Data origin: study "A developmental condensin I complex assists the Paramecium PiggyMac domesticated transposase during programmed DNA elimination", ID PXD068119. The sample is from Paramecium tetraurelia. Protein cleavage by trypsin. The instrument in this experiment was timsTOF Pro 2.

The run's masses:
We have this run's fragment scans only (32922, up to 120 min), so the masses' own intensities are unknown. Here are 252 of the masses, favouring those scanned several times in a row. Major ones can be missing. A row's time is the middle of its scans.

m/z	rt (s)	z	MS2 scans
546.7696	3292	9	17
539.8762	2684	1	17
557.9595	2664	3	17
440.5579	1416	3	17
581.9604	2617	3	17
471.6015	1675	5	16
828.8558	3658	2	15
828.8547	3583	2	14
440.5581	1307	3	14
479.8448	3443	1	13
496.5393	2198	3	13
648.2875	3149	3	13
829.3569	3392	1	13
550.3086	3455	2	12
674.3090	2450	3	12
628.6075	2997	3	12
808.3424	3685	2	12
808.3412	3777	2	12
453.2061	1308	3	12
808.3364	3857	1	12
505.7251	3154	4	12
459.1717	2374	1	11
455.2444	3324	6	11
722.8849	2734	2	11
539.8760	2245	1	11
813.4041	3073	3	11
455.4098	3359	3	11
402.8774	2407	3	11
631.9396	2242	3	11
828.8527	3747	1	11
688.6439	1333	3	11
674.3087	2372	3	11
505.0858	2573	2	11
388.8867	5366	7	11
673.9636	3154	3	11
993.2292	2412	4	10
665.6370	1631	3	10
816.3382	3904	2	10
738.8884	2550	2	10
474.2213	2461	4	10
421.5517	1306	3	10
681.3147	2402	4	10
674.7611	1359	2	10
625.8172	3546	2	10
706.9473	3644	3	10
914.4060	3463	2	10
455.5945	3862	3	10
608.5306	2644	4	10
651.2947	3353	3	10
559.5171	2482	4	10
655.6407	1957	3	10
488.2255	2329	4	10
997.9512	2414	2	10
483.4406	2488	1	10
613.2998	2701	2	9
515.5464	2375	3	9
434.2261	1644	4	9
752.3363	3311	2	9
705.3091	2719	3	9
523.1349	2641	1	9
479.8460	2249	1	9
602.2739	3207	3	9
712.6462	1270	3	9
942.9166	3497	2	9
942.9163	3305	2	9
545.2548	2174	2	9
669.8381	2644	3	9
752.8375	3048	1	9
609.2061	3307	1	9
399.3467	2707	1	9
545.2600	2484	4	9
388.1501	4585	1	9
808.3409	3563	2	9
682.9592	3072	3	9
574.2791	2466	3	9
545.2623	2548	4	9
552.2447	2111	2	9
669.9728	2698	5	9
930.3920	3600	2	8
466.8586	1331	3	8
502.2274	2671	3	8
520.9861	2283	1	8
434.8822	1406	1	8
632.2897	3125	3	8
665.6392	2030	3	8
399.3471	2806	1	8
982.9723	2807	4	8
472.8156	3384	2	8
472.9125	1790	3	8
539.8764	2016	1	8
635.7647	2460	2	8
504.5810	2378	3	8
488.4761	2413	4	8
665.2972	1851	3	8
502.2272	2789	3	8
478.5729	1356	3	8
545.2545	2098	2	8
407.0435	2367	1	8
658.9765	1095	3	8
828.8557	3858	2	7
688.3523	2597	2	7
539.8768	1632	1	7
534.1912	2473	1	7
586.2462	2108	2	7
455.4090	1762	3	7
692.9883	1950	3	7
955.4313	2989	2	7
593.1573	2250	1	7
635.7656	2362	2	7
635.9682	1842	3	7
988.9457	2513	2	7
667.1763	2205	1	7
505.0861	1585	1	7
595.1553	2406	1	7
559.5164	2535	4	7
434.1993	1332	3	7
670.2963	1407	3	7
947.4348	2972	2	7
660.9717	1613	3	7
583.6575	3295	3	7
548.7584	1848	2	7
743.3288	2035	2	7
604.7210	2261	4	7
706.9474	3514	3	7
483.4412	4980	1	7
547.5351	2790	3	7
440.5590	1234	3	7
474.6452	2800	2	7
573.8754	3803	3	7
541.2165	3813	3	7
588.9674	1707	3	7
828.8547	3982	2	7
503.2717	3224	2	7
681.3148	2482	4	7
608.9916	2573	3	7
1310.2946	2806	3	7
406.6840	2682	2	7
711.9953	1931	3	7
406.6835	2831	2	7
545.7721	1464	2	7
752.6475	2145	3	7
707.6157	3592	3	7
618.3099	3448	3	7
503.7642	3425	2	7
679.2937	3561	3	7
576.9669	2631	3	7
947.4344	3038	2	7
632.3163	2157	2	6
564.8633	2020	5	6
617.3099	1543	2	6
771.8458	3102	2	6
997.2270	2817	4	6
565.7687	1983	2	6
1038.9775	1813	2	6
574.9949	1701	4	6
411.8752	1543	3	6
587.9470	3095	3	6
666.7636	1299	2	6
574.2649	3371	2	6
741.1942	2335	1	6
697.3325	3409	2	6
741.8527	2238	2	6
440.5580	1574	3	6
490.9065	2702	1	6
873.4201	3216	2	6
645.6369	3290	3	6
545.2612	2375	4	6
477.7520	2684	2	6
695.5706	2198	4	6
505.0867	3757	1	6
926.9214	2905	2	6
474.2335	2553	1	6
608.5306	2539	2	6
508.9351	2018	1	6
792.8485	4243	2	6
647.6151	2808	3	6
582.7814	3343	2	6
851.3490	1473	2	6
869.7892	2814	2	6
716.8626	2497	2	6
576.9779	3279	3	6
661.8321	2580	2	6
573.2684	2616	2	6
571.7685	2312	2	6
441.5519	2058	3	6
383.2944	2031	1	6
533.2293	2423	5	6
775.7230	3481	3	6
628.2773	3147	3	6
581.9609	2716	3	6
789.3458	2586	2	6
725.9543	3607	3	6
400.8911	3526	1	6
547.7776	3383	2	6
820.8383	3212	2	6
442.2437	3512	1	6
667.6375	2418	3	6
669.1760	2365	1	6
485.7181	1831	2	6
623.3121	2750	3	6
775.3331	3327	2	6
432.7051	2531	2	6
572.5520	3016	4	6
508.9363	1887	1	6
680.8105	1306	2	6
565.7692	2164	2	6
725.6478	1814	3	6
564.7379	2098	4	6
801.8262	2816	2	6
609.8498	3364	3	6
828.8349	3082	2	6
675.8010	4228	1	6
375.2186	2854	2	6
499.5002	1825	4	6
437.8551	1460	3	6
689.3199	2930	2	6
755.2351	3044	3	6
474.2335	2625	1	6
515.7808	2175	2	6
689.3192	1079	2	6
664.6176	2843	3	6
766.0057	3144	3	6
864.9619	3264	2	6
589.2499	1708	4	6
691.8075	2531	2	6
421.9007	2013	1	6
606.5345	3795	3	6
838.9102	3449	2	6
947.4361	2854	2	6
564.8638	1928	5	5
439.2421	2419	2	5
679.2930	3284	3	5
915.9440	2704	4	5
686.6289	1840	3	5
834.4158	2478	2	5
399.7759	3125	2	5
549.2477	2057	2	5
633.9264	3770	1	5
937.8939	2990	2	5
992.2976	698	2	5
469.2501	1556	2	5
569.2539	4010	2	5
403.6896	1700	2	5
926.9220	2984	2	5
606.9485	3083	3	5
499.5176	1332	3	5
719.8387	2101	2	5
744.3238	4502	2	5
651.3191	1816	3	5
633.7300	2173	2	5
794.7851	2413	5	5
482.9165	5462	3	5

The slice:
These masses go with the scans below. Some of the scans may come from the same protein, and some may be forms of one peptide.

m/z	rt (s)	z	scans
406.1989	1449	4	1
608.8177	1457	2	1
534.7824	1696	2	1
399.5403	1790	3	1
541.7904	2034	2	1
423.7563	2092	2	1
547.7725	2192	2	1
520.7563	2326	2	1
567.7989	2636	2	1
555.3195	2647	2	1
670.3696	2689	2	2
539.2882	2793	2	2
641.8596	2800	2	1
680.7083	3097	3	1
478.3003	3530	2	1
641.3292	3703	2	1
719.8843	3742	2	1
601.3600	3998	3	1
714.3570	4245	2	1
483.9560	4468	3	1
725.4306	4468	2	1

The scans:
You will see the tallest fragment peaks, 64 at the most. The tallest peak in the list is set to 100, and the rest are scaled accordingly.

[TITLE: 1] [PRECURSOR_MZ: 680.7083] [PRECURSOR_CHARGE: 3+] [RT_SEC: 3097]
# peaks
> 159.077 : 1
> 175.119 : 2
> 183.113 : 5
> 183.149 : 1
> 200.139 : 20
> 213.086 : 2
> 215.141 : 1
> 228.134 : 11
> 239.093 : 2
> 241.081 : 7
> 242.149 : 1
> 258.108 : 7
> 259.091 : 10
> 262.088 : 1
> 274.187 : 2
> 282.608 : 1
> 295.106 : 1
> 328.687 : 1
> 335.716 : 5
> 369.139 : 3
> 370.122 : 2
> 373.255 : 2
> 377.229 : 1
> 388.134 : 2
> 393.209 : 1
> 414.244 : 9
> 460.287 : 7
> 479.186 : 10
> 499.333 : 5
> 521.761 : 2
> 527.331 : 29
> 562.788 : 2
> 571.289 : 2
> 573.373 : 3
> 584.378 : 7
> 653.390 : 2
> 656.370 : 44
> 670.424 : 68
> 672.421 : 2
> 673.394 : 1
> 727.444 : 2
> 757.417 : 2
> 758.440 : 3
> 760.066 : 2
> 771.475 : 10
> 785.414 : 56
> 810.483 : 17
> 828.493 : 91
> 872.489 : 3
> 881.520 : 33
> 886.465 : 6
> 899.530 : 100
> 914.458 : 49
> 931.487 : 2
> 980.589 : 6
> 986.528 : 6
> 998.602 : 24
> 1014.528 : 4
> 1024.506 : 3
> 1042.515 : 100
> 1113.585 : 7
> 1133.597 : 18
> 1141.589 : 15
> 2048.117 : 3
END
Assignment: RGTVIEEEQVAGTPLSVVR
Est. probability: 99%
Source protein: Tr-type G domain-containing protein (GSPATT00037624001, A0CEH0)
Peak assignments: 899.530 [y9]; 1042.515 [b9]; 828.493 [y8]; 670.424 [y6]; 785.414 [b7]; 914.458 [b8]; 656.370 [b6]; 881.520 [y9-H2O]; 527.331 [b5]; 998.602 [y10]; 810.483 [y8-H2O]; 1141.589 [b10]; 259.091 [EE internal]; 771.475 [y7]; 414.244 [b4]; 241.081 [EE-H2O internal]; 258.108 [EQ internal]; 1113.585 [a10]; 460.287 [y4]; 886.465 [a8]; 980.589 [y10-H2O]; 335.716 [y6 2+]; 499.333 [a5]; 1024.506 [b9-H2O]; 573.373 [y5]; 175.119 [y1]; 757.417 [a7]; 388.134 [EEE internal]; 521.761 [b9 2+]; 274.187 [y2]; 370.122 [EEE-H2O internal]; 373.255 [y3]; 393.209 [b7 2+]; 159.077 [GT internal]; 328.687 [b6 2+]
Probably co-isolated: NIFNNSSPVQLK (2+, m/z 680.87): 228.134 [b2]; 584.378 [y5]; 758.440 [y7]; 986.528 [y9]; 1133.597 [y10]

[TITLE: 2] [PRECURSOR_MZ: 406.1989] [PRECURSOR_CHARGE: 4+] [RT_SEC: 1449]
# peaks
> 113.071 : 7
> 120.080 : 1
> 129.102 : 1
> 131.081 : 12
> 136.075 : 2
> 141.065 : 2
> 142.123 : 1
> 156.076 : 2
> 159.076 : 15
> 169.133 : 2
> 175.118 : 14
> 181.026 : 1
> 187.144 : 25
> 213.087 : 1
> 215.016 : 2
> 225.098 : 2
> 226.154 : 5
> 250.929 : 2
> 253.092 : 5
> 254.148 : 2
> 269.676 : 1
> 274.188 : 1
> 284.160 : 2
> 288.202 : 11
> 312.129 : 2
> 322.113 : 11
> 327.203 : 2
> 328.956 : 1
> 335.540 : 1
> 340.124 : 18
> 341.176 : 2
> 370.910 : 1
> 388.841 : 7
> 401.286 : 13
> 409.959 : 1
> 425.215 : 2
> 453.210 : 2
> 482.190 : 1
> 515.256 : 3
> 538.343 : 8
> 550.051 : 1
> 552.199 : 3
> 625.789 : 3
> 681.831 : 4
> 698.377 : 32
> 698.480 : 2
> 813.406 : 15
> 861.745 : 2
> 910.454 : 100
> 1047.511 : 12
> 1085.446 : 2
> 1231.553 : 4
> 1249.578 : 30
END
Assignment: TGTISDHPDC[+57.0215]HLIR
Est. probability: 99%
Source protein: Tr-type G domain-containing protein (GSPATT00037624001, A0CEH0)
Peak assignments: 910.454 [y7]; 698.377 [y5]; 1249.578 [y10]; 340.124 [SDH internal]; 813.406 [y6]; 159.076 [b2]; 175.118 [y1]; 401.286 [y3]; 131.081 [a2]; 1047.511 [y8]; 288.202 [y2]; 322.113 [SDH-H2O internal]; 538.343 [y4]; 253.092 [DH internal]; 1231.553 [y10-H2O]; 681.831 [y11 2+]; 515.256 [y8-H2O 2+]; 453.210 [ISDH internal]; 225.098 [DH-CO internal]; 141.065 [b2-H2O]; 341.176 [y5-NH3 2+]; 269.676 [y4 2+]; 213.087 [PD internal]

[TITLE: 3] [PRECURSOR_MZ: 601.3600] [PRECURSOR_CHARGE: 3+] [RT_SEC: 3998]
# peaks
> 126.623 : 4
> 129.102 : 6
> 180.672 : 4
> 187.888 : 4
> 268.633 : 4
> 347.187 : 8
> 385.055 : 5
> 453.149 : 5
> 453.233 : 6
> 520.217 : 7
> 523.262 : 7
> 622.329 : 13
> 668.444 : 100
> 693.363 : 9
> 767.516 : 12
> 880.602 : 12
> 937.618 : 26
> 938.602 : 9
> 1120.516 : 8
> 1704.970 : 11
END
Assignment: HAAATAVAATGIVPLVLAR
Est. probability: 90%
Source protein: Large ribosomal subunit protein uL4 (GSPATT00023827001, Q3SEA6)
Peak assignments: 668.444 [y6]; 937.618 [y9]; 622.329 [b7]; 767.516 [y7]; 880.602 [y8]; 693.363 [b8]; 347.187 [b8 2+]; 523.262 [b6]

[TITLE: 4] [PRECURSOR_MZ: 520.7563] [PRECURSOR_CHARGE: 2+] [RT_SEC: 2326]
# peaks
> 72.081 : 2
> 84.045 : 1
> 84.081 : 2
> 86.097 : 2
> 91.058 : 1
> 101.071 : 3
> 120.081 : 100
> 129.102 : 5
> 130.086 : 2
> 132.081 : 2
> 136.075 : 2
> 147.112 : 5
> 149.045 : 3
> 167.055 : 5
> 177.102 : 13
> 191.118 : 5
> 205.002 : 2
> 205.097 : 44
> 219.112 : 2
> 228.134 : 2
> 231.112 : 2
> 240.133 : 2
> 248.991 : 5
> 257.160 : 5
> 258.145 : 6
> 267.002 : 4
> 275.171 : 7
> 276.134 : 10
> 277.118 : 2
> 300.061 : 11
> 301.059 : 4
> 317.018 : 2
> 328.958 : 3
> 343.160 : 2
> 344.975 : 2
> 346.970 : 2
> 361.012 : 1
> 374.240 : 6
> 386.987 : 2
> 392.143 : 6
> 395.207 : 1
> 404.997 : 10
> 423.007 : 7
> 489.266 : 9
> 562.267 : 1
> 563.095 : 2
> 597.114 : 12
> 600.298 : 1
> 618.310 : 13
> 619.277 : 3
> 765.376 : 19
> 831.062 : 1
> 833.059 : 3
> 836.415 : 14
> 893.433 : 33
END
Assignment: FGAFEDVQK
Est. probability: 99%
Source protein: Large ribosomal subunit protein uL4 (GSPATT00023827001, Q3SEA6)
Peak assignments: 120.081 [imm F]; 205.097 [b2]; 893.433 [y8]; 765.376 [y6]; 836.415 [y7]; 618.310 [y5]; 177.102 [a2]; 276.134 [b3]; 489.266 [y4]; 275.171 [y2]; 258.145 [y2-NH3]; 392.143 [FED internal]; 374.240 [y3]; 191.118 [AF-CO internal]; 147.112 [y1]; 129.102 [y1-H2O]; 257.160 [y2-H2O]; 101.071 [imm Q]; 219.112 [AF internal]; 228.134 [VQ internal]; 84.081 [imm K-NH3]; 130.086 [y1-NH3]; 343.160 [DVQ internal]; 277.118 [FE internal]; 72.081 [imm V]; 84.045 [imm E-H2O]; 600.298 [y5-H2O]

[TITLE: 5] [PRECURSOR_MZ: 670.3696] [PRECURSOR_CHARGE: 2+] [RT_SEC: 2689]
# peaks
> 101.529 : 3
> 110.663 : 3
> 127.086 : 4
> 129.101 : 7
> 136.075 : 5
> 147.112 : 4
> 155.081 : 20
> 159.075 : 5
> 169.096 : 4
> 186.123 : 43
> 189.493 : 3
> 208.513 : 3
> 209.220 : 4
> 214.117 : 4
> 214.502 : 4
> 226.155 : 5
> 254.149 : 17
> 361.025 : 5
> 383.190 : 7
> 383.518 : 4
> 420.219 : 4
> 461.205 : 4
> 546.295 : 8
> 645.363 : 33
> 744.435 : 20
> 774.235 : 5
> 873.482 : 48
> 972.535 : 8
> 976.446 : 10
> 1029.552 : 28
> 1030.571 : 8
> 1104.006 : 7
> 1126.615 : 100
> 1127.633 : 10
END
Assignment: unidentified

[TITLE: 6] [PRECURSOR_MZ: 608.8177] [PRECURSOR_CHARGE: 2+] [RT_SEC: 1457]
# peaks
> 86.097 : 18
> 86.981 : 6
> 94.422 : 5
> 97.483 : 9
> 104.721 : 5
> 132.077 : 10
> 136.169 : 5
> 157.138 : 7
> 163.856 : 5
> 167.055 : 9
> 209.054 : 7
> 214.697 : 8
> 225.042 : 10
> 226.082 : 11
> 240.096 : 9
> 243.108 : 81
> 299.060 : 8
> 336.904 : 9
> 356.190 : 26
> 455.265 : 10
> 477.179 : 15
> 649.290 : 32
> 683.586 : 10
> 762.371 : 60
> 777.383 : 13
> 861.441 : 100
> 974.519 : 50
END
Assignment: NQIVITNDSGR
Est. probability: 90%
Source protein: ER-type hsp70 (Hsp70Pt07, Q3SE31)
Peak assignments: 861.441 [y8]; 243.108 [b2]; 762.371 [y7]; 974.519 [y9]; 649.290 [y6]; 356.190 [b3]; 86.097 [imm L/I]; 226.082 [b2-NH3]; 455.265 [b4]

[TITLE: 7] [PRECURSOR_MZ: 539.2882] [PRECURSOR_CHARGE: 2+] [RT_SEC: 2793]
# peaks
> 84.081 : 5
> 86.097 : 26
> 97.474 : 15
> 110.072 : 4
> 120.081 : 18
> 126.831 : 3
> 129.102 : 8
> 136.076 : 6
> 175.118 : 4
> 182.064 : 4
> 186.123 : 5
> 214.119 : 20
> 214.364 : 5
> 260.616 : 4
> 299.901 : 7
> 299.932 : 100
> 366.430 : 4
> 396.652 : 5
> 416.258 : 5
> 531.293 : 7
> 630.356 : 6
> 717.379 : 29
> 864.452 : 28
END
Assignment: VNFSVDQIR
Est. probability: 99%
Source protein: Tr-type G domain-containing protein (GSPATT00037624001, A0CEH0)
Peak assignments: 717.379 [y6]; 864.452 [y7]; 86.097 [imm L/I]; 214.119 [b2]; 120.081 [imm F]; 531.293 [y4]; 630.356 [y5]; 416.258 [y3]; 186.123 [a2]; 175.118 [y1]

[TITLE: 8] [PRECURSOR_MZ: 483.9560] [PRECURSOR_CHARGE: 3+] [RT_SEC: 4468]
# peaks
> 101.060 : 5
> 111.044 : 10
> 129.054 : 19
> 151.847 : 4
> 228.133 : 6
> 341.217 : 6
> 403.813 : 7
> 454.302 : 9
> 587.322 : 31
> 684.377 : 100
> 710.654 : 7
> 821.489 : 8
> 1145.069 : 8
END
Assignment: LNLLQLAPGGQLGR
Est. probability: 90%
Source protein: Large ribosomal subunit protein uL4 (GSPATT00023827001, Q3SEA6)
Peak assignments: 684.377 [y7]; 587.322 [y6]; 454.302 [b4]; 341.217 [b3]; 228.133 [b2]

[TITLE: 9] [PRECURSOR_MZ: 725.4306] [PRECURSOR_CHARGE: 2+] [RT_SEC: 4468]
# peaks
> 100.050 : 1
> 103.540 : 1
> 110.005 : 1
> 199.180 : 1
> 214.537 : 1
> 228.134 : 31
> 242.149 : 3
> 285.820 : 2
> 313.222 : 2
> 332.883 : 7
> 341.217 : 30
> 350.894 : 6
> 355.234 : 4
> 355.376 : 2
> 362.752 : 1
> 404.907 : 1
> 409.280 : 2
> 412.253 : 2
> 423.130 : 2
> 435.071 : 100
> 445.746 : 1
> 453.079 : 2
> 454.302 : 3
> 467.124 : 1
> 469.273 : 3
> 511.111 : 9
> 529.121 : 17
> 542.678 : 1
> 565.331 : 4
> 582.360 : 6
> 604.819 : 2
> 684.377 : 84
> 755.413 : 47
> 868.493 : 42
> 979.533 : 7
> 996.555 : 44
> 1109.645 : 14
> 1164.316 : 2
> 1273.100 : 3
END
The same neutral mass as scan 8, at another charge and at about the same time. The peaks in common include scan 8's b2, b3, b4 and y7.
Assignment: LNLLQLAPGGQLGR
Est. probability: 90%
Source protein: Large ribosomal subunit protein uL4 (GSPATT00023827001, Q3SEA6)
Peak assignments: 684.377 [y7]; 755.413 [y8]; 996.555 [y10]; 868.493 [y9]; 228.134 [b2]; 341.217 [b3]; 1109.645 [y11]; 979.533 [y10-NH3]; 582.360 [b5]; 355.234 [LLQ internal]; 565.331 [b5-NH3]; 242.149 [LQ internal]; 469.273 [NLLQ internal]; 454.302 [b4]; 313.222 [a3]

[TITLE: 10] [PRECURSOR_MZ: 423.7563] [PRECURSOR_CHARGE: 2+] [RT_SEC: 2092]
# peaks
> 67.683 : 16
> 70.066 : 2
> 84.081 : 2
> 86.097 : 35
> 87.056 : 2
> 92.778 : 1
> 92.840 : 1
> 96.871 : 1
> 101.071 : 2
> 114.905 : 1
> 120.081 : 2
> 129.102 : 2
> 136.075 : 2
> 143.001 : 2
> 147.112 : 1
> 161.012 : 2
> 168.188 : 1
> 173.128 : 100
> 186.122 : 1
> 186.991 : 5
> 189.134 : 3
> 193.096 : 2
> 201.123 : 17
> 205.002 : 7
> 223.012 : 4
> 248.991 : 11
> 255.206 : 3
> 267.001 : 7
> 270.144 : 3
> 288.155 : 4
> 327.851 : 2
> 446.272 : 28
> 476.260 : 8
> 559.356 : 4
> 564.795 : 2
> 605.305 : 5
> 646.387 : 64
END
Assignment: SLSLNGKK
Est. probability: 90%
Source protein: Uncharacterized protein (GSPATT00015916001, A0DDE0)
Peak assignments: 173.128 [a2]; 646.387 [y6]; 86.097 [imm L/I]; 446.272 [y4]; 201.123 [b2]; 559.356 [y5]; 288.155 [b3]; 270.144 [b3-H2O]; 87.056 [imm N]; 129.102 [y1-H2O]; 84.081 [imm K-NH3]; 186.122 [GK internal]; 147.112 [y1]

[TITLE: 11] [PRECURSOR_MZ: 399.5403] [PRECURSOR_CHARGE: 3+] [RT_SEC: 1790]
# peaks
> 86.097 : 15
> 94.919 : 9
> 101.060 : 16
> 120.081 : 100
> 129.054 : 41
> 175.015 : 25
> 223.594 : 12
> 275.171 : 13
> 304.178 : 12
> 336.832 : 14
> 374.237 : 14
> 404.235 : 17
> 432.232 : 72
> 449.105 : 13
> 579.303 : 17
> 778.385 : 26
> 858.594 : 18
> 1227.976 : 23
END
Against scan 4, this peptide measures about 156.10 Da heavier. The peaks in common include that scan's y2 and y3. Shifted by that mass: scan 4's b3 to 432.232 (b4 here).
Assignment: RFGAFEDVQK
Est. probability: 99%
Source protein: Large ribosomal subunit protein uL4 (GSPATT00023827001, Q3SEA6)
Peak assignments: 120.081 [imm F]; 432.232 [b4]; 579.303 [b5]; 374.237 [y3]; 275.171 [y2]; 304.178 [b2]

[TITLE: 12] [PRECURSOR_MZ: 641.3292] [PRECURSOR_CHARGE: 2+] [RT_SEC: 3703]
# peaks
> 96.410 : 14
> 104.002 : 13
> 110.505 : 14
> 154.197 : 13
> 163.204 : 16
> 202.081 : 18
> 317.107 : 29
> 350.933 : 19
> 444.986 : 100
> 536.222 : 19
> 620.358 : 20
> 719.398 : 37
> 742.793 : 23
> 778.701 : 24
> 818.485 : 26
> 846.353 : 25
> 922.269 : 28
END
Assignment: SNDFVVLC[+57.0215]SLK
Est. probability: 90%
Source protein: a variant or close relative of Proteasome subunit alpha type (GSPATT00004468001, A0BCV7)
Peak assignments: 719.398 [y6]; 317.107 [b3]; 818.485 [y7]; 202.081 [b2]

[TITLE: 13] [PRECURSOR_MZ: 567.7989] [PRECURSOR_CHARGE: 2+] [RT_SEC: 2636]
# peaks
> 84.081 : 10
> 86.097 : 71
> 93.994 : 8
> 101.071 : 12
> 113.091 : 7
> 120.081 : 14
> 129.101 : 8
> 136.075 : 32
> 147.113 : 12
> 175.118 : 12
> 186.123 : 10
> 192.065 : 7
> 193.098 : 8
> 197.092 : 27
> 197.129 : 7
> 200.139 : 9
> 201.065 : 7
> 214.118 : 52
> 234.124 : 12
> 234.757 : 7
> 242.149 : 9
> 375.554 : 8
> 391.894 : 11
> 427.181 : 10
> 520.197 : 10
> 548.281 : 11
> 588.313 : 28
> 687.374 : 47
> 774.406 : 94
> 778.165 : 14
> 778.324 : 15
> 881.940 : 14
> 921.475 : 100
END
Relative to scan 7, the neutral mass is about 57.02 Da heavier. The peaks in common include that scan's b2 and y1. Moved by the same mass: scan 7's y4 to 588.313, y5 to 687.374, y6 to 774.406, y7 to 921.475.
Assignment: VNFSVD[+57.0215]QIR
Est. probability: 70%
Source protein: Tr-type G domain-containing protein (GSPATT00037624001, A0CEH0), if the peptide is right
Peak assignments: 921.475 [y7]; 774.406 [y6]; 86.097 [imm L/I]; 214.118 [b2]; 687.374 [y5]; 588.313 [y4]; 197.092 [b2-NH3]; 120.081 [imm F]; 175.118 [y1]; 101.071 [imm Q]; 186.123 [a2]; 242.149 [QI internal]

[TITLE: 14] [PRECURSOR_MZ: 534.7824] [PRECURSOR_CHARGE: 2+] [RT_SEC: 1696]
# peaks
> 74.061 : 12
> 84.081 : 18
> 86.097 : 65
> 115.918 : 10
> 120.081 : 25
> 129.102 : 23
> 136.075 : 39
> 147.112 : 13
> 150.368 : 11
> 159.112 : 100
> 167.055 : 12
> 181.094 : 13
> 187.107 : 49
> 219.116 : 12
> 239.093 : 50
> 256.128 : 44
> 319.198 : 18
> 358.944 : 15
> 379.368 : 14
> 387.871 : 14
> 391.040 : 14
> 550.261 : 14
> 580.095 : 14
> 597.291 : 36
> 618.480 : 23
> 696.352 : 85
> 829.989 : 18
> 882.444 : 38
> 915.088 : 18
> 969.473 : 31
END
Assignment: VSSVVDYTAK
Est. probability: 99%
Source protein: a variant or close relative of 40S ribosomal protein S7 (GSPATT00027803001, A0BE05)
Peak assignments: 159.112 [a2]; 696.352 [y6]; 187.107 [b2]; 256.128 [b3-H2O]; 136.075 [imm Y]; 882.444 [y8]; 597.291 [y5]; 969.473 [y9]; 129.102 [y1-H2O]; 319.198 [y3]; 84.081 [imm K-NH3]; 147.112 [y1]; 74.061 [imm T]

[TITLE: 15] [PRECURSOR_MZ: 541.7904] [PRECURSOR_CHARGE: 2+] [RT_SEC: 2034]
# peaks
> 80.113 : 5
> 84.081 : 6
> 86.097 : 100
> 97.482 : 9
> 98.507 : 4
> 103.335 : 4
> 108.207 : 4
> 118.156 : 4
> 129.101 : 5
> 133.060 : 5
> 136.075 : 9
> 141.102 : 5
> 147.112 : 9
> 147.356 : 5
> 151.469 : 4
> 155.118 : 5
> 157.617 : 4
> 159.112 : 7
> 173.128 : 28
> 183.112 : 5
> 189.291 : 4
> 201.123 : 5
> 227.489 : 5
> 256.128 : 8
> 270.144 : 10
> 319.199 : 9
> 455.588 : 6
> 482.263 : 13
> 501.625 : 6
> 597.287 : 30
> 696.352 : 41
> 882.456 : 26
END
Assignment: LSSVVDYTAK
Est. probability: 99%
Source protein: 40S ribosomal protein S7 (GSPATT00027803001, A0BE05)
Peak assignments: 86.097 [imm L/I]; 696.352 [y6]; 597.287 [y5]; 173.128 [a2]; 882.456 [y8]; 482.263 [y4]; 270.144 [b3-H2O]; 136.075 [imm Y]; 319.199 [y3]; 147.112 [y1]; 84.081 [imm K-NH3]; 201.123 [b2]; 183.112 [b2-H2O]; 129.101 [y1-H2O]

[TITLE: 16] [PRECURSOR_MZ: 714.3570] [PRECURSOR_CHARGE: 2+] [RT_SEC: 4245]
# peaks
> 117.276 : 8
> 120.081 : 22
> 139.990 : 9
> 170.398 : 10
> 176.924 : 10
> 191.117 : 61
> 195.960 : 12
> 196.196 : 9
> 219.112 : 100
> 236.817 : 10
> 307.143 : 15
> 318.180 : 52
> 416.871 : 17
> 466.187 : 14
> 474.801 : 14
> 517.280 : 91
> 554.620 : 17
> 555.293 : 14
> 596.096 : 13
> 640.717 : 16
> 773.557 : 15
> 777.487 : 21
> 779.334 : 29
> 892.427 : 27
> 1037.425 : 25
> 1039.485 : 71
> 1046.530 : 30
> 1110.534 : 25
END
Assignment: AFVAFIM[+15.9949]DPIC[+57.0215]K
Est. probability: 99%
Source protein: Tr-type G domain-containing protein (GSPATT00037624001, A0CEH0)
Peak assignments: 219.112 [b2]; 517.280 [y4]; 1039.485 [y8]; 191.117 [a2]; 318.180 [b3]; 1046.530 [y9-CH4SO]; 779.334 [y6]; 892.427 [y7]; 1110.534 [y9]; 120.081 [imm F]; 307.143 [y2]

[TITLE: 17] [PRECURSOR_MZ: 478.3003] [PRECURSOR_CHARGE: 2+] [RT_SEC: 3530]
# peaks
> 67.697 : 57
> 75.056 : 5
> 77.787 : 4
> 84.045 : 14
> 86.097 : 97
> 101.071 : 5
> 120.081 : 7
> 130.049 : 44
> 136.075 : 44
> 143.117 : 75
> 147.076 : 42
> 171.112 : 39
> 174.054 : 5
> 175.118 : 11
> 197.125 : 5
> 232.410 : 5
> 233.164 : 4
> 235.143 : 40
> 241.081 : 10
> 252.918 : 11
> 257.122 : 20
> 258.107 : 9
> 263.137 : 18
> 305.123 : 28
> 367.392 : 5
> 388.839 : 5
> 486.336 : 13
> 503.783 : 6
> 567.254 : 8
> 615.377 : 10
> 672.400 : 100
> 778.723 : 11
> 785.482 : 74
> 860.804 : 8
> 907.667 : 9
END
Assignment: GILGEVLVR
Est. probability: 98%
Source protein: Sm protein F (GSPATT00012630001, A0D257)
Peak assignments: 672.400 [y6]; 86.097 [imm L/I]; 143.117 [a2]; 785.482 [y7]; 171.112 [b2]; 84.045 [imm E-H2O]; 486.336 [y4]; 175.118 [y1]; 615.377 [y5]

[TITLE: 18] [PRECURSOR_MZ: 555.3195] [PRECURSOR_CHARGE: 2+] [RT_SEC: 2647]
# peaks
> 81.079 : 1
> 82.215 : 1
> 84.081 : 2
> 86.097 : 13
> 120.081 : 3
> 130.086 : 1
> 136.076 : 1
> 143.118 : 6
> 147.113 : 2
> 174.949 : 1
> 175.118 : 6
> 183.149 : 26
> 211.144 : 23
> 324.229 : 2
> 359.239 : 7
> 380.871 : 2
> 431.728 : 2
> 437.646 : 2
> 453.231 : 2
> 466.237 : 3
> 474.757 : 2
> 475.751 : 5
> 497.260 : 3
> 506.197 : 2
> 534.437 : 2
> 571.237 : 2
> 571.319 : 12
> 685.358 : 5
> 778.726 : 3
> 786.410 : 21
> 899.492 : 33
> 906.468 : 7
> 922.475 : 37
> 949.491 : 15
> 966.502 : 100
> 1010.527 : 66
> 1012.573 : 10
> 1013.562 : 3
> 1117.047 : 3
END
Assignment: PLLTNPDLAR
Est. probability: 99%
Source protein: Large ribosomal subunit protein uL4 (GSPATT00023827001, Q3SEA6)
Peak assignments: 899.492 [y8]; 183.149 [a2]; 211.144 [b2]; 786.410 [y7]; 86.097 [imm L/I]; 571.319 [y5]; 1012.573 [y9]; 359.239 [y3]; 175.118 [y1]; 685.358 [y6]; 324.229 [b3]

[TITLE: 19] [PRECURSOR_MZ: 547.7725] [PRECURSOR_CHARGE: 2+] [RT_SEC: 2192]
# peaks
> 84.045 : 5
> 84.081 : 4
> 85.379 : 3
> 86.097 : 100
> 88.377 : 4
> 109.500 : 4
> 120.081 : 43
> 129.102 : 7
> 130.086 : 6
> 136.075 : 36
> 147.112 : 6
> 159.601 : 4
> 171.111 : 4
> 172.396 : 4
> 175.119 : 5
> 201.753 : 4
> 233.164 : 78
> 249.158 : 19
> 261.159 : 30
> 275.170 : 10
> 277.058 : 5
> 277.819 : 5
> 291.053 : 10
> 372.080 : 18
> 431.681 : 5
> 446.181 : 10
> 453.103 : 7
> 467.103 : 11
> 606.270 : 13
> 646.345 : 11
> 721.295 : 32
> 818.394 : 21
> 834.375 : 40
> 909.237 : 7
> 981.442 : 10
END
Assignment: IFLDESDQK
Est. probability: 99%
Source protein: a variant or close relative of 40S ribosomal protein S7 (GSPATT00027803001, A0BE05)
Peak assignments: 86.097 [imm L/I]; 233.164 [a2]; 120.081 [imm F]; 834.375 [y7]; 721.295 [y6]; 261.159 [b2]; 606.270 [y5]; 981.442 [y8]; 275.170 [y2]; 129.102 [y1-H2O]; 147.112 [y1]; 130.086 [y1-NH3]; 84.045 [imm E-H2O]; 84.081 [imm K-NH3]

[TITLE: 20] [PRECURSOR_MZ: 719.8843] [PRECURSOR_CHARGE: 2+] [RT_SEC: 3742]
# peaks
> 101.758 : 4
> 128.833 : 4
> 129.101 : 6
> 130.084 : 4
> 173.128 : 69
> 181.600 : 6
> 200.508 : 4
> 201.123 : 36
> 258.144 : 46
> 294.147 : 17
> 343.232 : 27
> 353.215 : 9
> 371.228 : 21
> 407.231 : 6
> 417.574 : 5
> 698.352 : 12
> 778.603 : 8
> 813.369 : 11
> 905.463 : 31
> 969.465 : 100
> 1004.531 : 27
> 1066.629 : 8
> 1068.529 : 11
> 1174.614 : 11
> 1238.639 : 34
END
Assignment: TVGLVGVDQYLM[+15.9949]K
Est. probability: 99%
Source protein: Tr-type G domain-containing protein (GSPATT00037624001, A0CEH0)
Peak assignments: 969.465 [y8]; 173.128 [a2]; 258.144 [b3]; 201.123 [b2]; 1238.639 [y11]; 905.463 [y8-CH4SO]; 1004.531 [y9-CH4SO]; 343.232 [a4]; 371.228 [b4]; 294.147 [y2]; 698.352 [y5]; 1068.529 [y9]; 353.215 [b4-H2O]; 407.231 [y3]; 129.101 [y1-H2O]; 130.084 [y1-NH3]

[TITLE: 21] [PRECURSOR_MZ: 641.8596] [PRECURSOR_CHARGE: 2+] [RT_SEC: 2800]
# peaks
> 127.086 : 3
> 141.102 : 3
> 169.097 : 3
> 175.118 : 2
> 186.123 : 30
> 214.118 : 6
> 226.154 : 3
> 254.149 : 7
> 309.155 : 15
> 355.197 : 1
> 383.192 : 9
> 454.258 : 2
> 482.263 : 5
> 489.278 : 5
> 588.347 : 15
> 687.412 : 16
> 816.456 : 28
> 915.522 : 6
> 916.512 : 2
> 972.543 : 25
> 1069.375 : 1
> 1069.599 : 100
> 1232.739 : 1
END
Assignment: NVPGVEVVNVTR
Est. probability: 99%
Source protein: Large ribosomal subunit protein uL4 (GSPATT00023827001, Q3SEA6)
Peak assignments: 1069.599 [y10]; 186.123 [a2]; 816.456 [y7]; 972.543 [y9]; 687.412 [y6]; 588.347 [y5]; 383.192 [PGVE internal]; 254.149 [VPG internal]; 214.118 [b2]; 915.522 [y8]; 489.278 [y4]; 482.263 [PGVEV internal]; 175.118 [y1]

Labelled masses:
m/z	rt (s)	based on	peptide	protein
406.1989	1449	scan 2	TGTISDHPDC[+57.0215]HLIR	Tr-type G domain-containing protein (A0CEH0)
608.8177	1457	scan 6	NQIVITNDSGR	Hsp70Pt07
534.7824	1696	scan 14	VSSVVDYTAK	a variant or close relative of 40S ribosomal protein S7 (A0BE05)
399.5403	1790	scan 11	RFGAFEDVQK	Large ribosomal subunit protein uL4 (Q3SEA6)
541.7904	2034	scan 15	LSSVVDYTAK	40S ribosomal protein S7 (A0BE05)
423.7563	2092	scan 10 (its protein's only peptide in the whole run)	SLSLNGKK	Uncharacterized protein (A0DDE0) (rests on one peptide)
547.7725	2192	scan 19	IFLDESDQK	a variant or close relative of 40S ribosomal protein S7 (A0BE05)
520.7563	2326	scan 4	FGAFEDVQK	Large ribosomal subunit protein uL4 (Q3SEA6)
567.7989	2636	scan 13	VNFSVD[+57.0215]QIR (uncertain)	Tr-type G domain-containing protein (A0CEH0), if the peptide is right
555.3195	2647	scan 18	PLLTNPDLAR	Large ribosomal subunit protein uL4 (Q3SEA6)
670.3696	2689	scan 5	unlabelled	-
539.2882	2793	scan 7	VNFSVDQIR	Tr-type G domain-containing protein (A0CEH0)
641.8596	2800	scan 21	NVPGVEVVNVTR	Large ribosomal subunit protein uL4 (Q3SEA6)
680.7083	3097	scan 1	RGTVIEEEQVAGTPLSVVR	Tr-type G domain-containing protein (A0CEH0)
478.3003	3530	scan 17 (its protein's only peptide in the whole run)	GILGEVLVR	Sm protein F (A0D257) (rests on one peptide)
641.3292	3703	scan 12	SNDFVVLC[+57.0215]SLK	a variant or close relative of Proteasome subunit alpha type (A0BCV7)
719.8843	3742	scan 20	TVGLVGVDQYLM[+15.9949]K	Tr-type G domain-containing protein (A0CEH0)
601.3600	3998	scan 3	HAAATAVAATGIVPLVLAR	Large ribosomal subunit protein uL4 (Q3SEA6)
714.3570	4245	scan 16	AFVAFIM[+15.9949]DPIC[+57.0215]K	Tr-type G domain-containing protein (A0CEH0)
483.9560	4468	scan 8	LNLLQLAPGGQLGR	Large ribosomal subunit protein uL4 (Q3SEA6)
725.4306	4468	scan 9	LNLLQLAPGGQLGR	Large ribosomal subunit protein uL4 (Q3SEA6)

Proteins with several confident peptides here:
- Scans 1, 2, 7, 16 and 20: 5 peptides of Tr-type G domain-containing protein (GSPATT00037624001, A0CEH0). These scans cover residues 2-10, 260-271, 441-467 and 739-757 of its 830 residues. Scan 13 may belong here too.
- Scans 3, 4, 8, 9, 11, 18 and 21: 6 peptides of Large ribosomal subunit protein uL4 (GSPATT00023827001, Q3SEA6). These scans cover residues 123-141, 174-183, 225-250 and 284-293 of its 406 residues.
- Scans 14, 15 and 19: 3 peptides of 40S ribosomal protein S7 (GSPATT00027803001, A0BE05) or of its close relatives.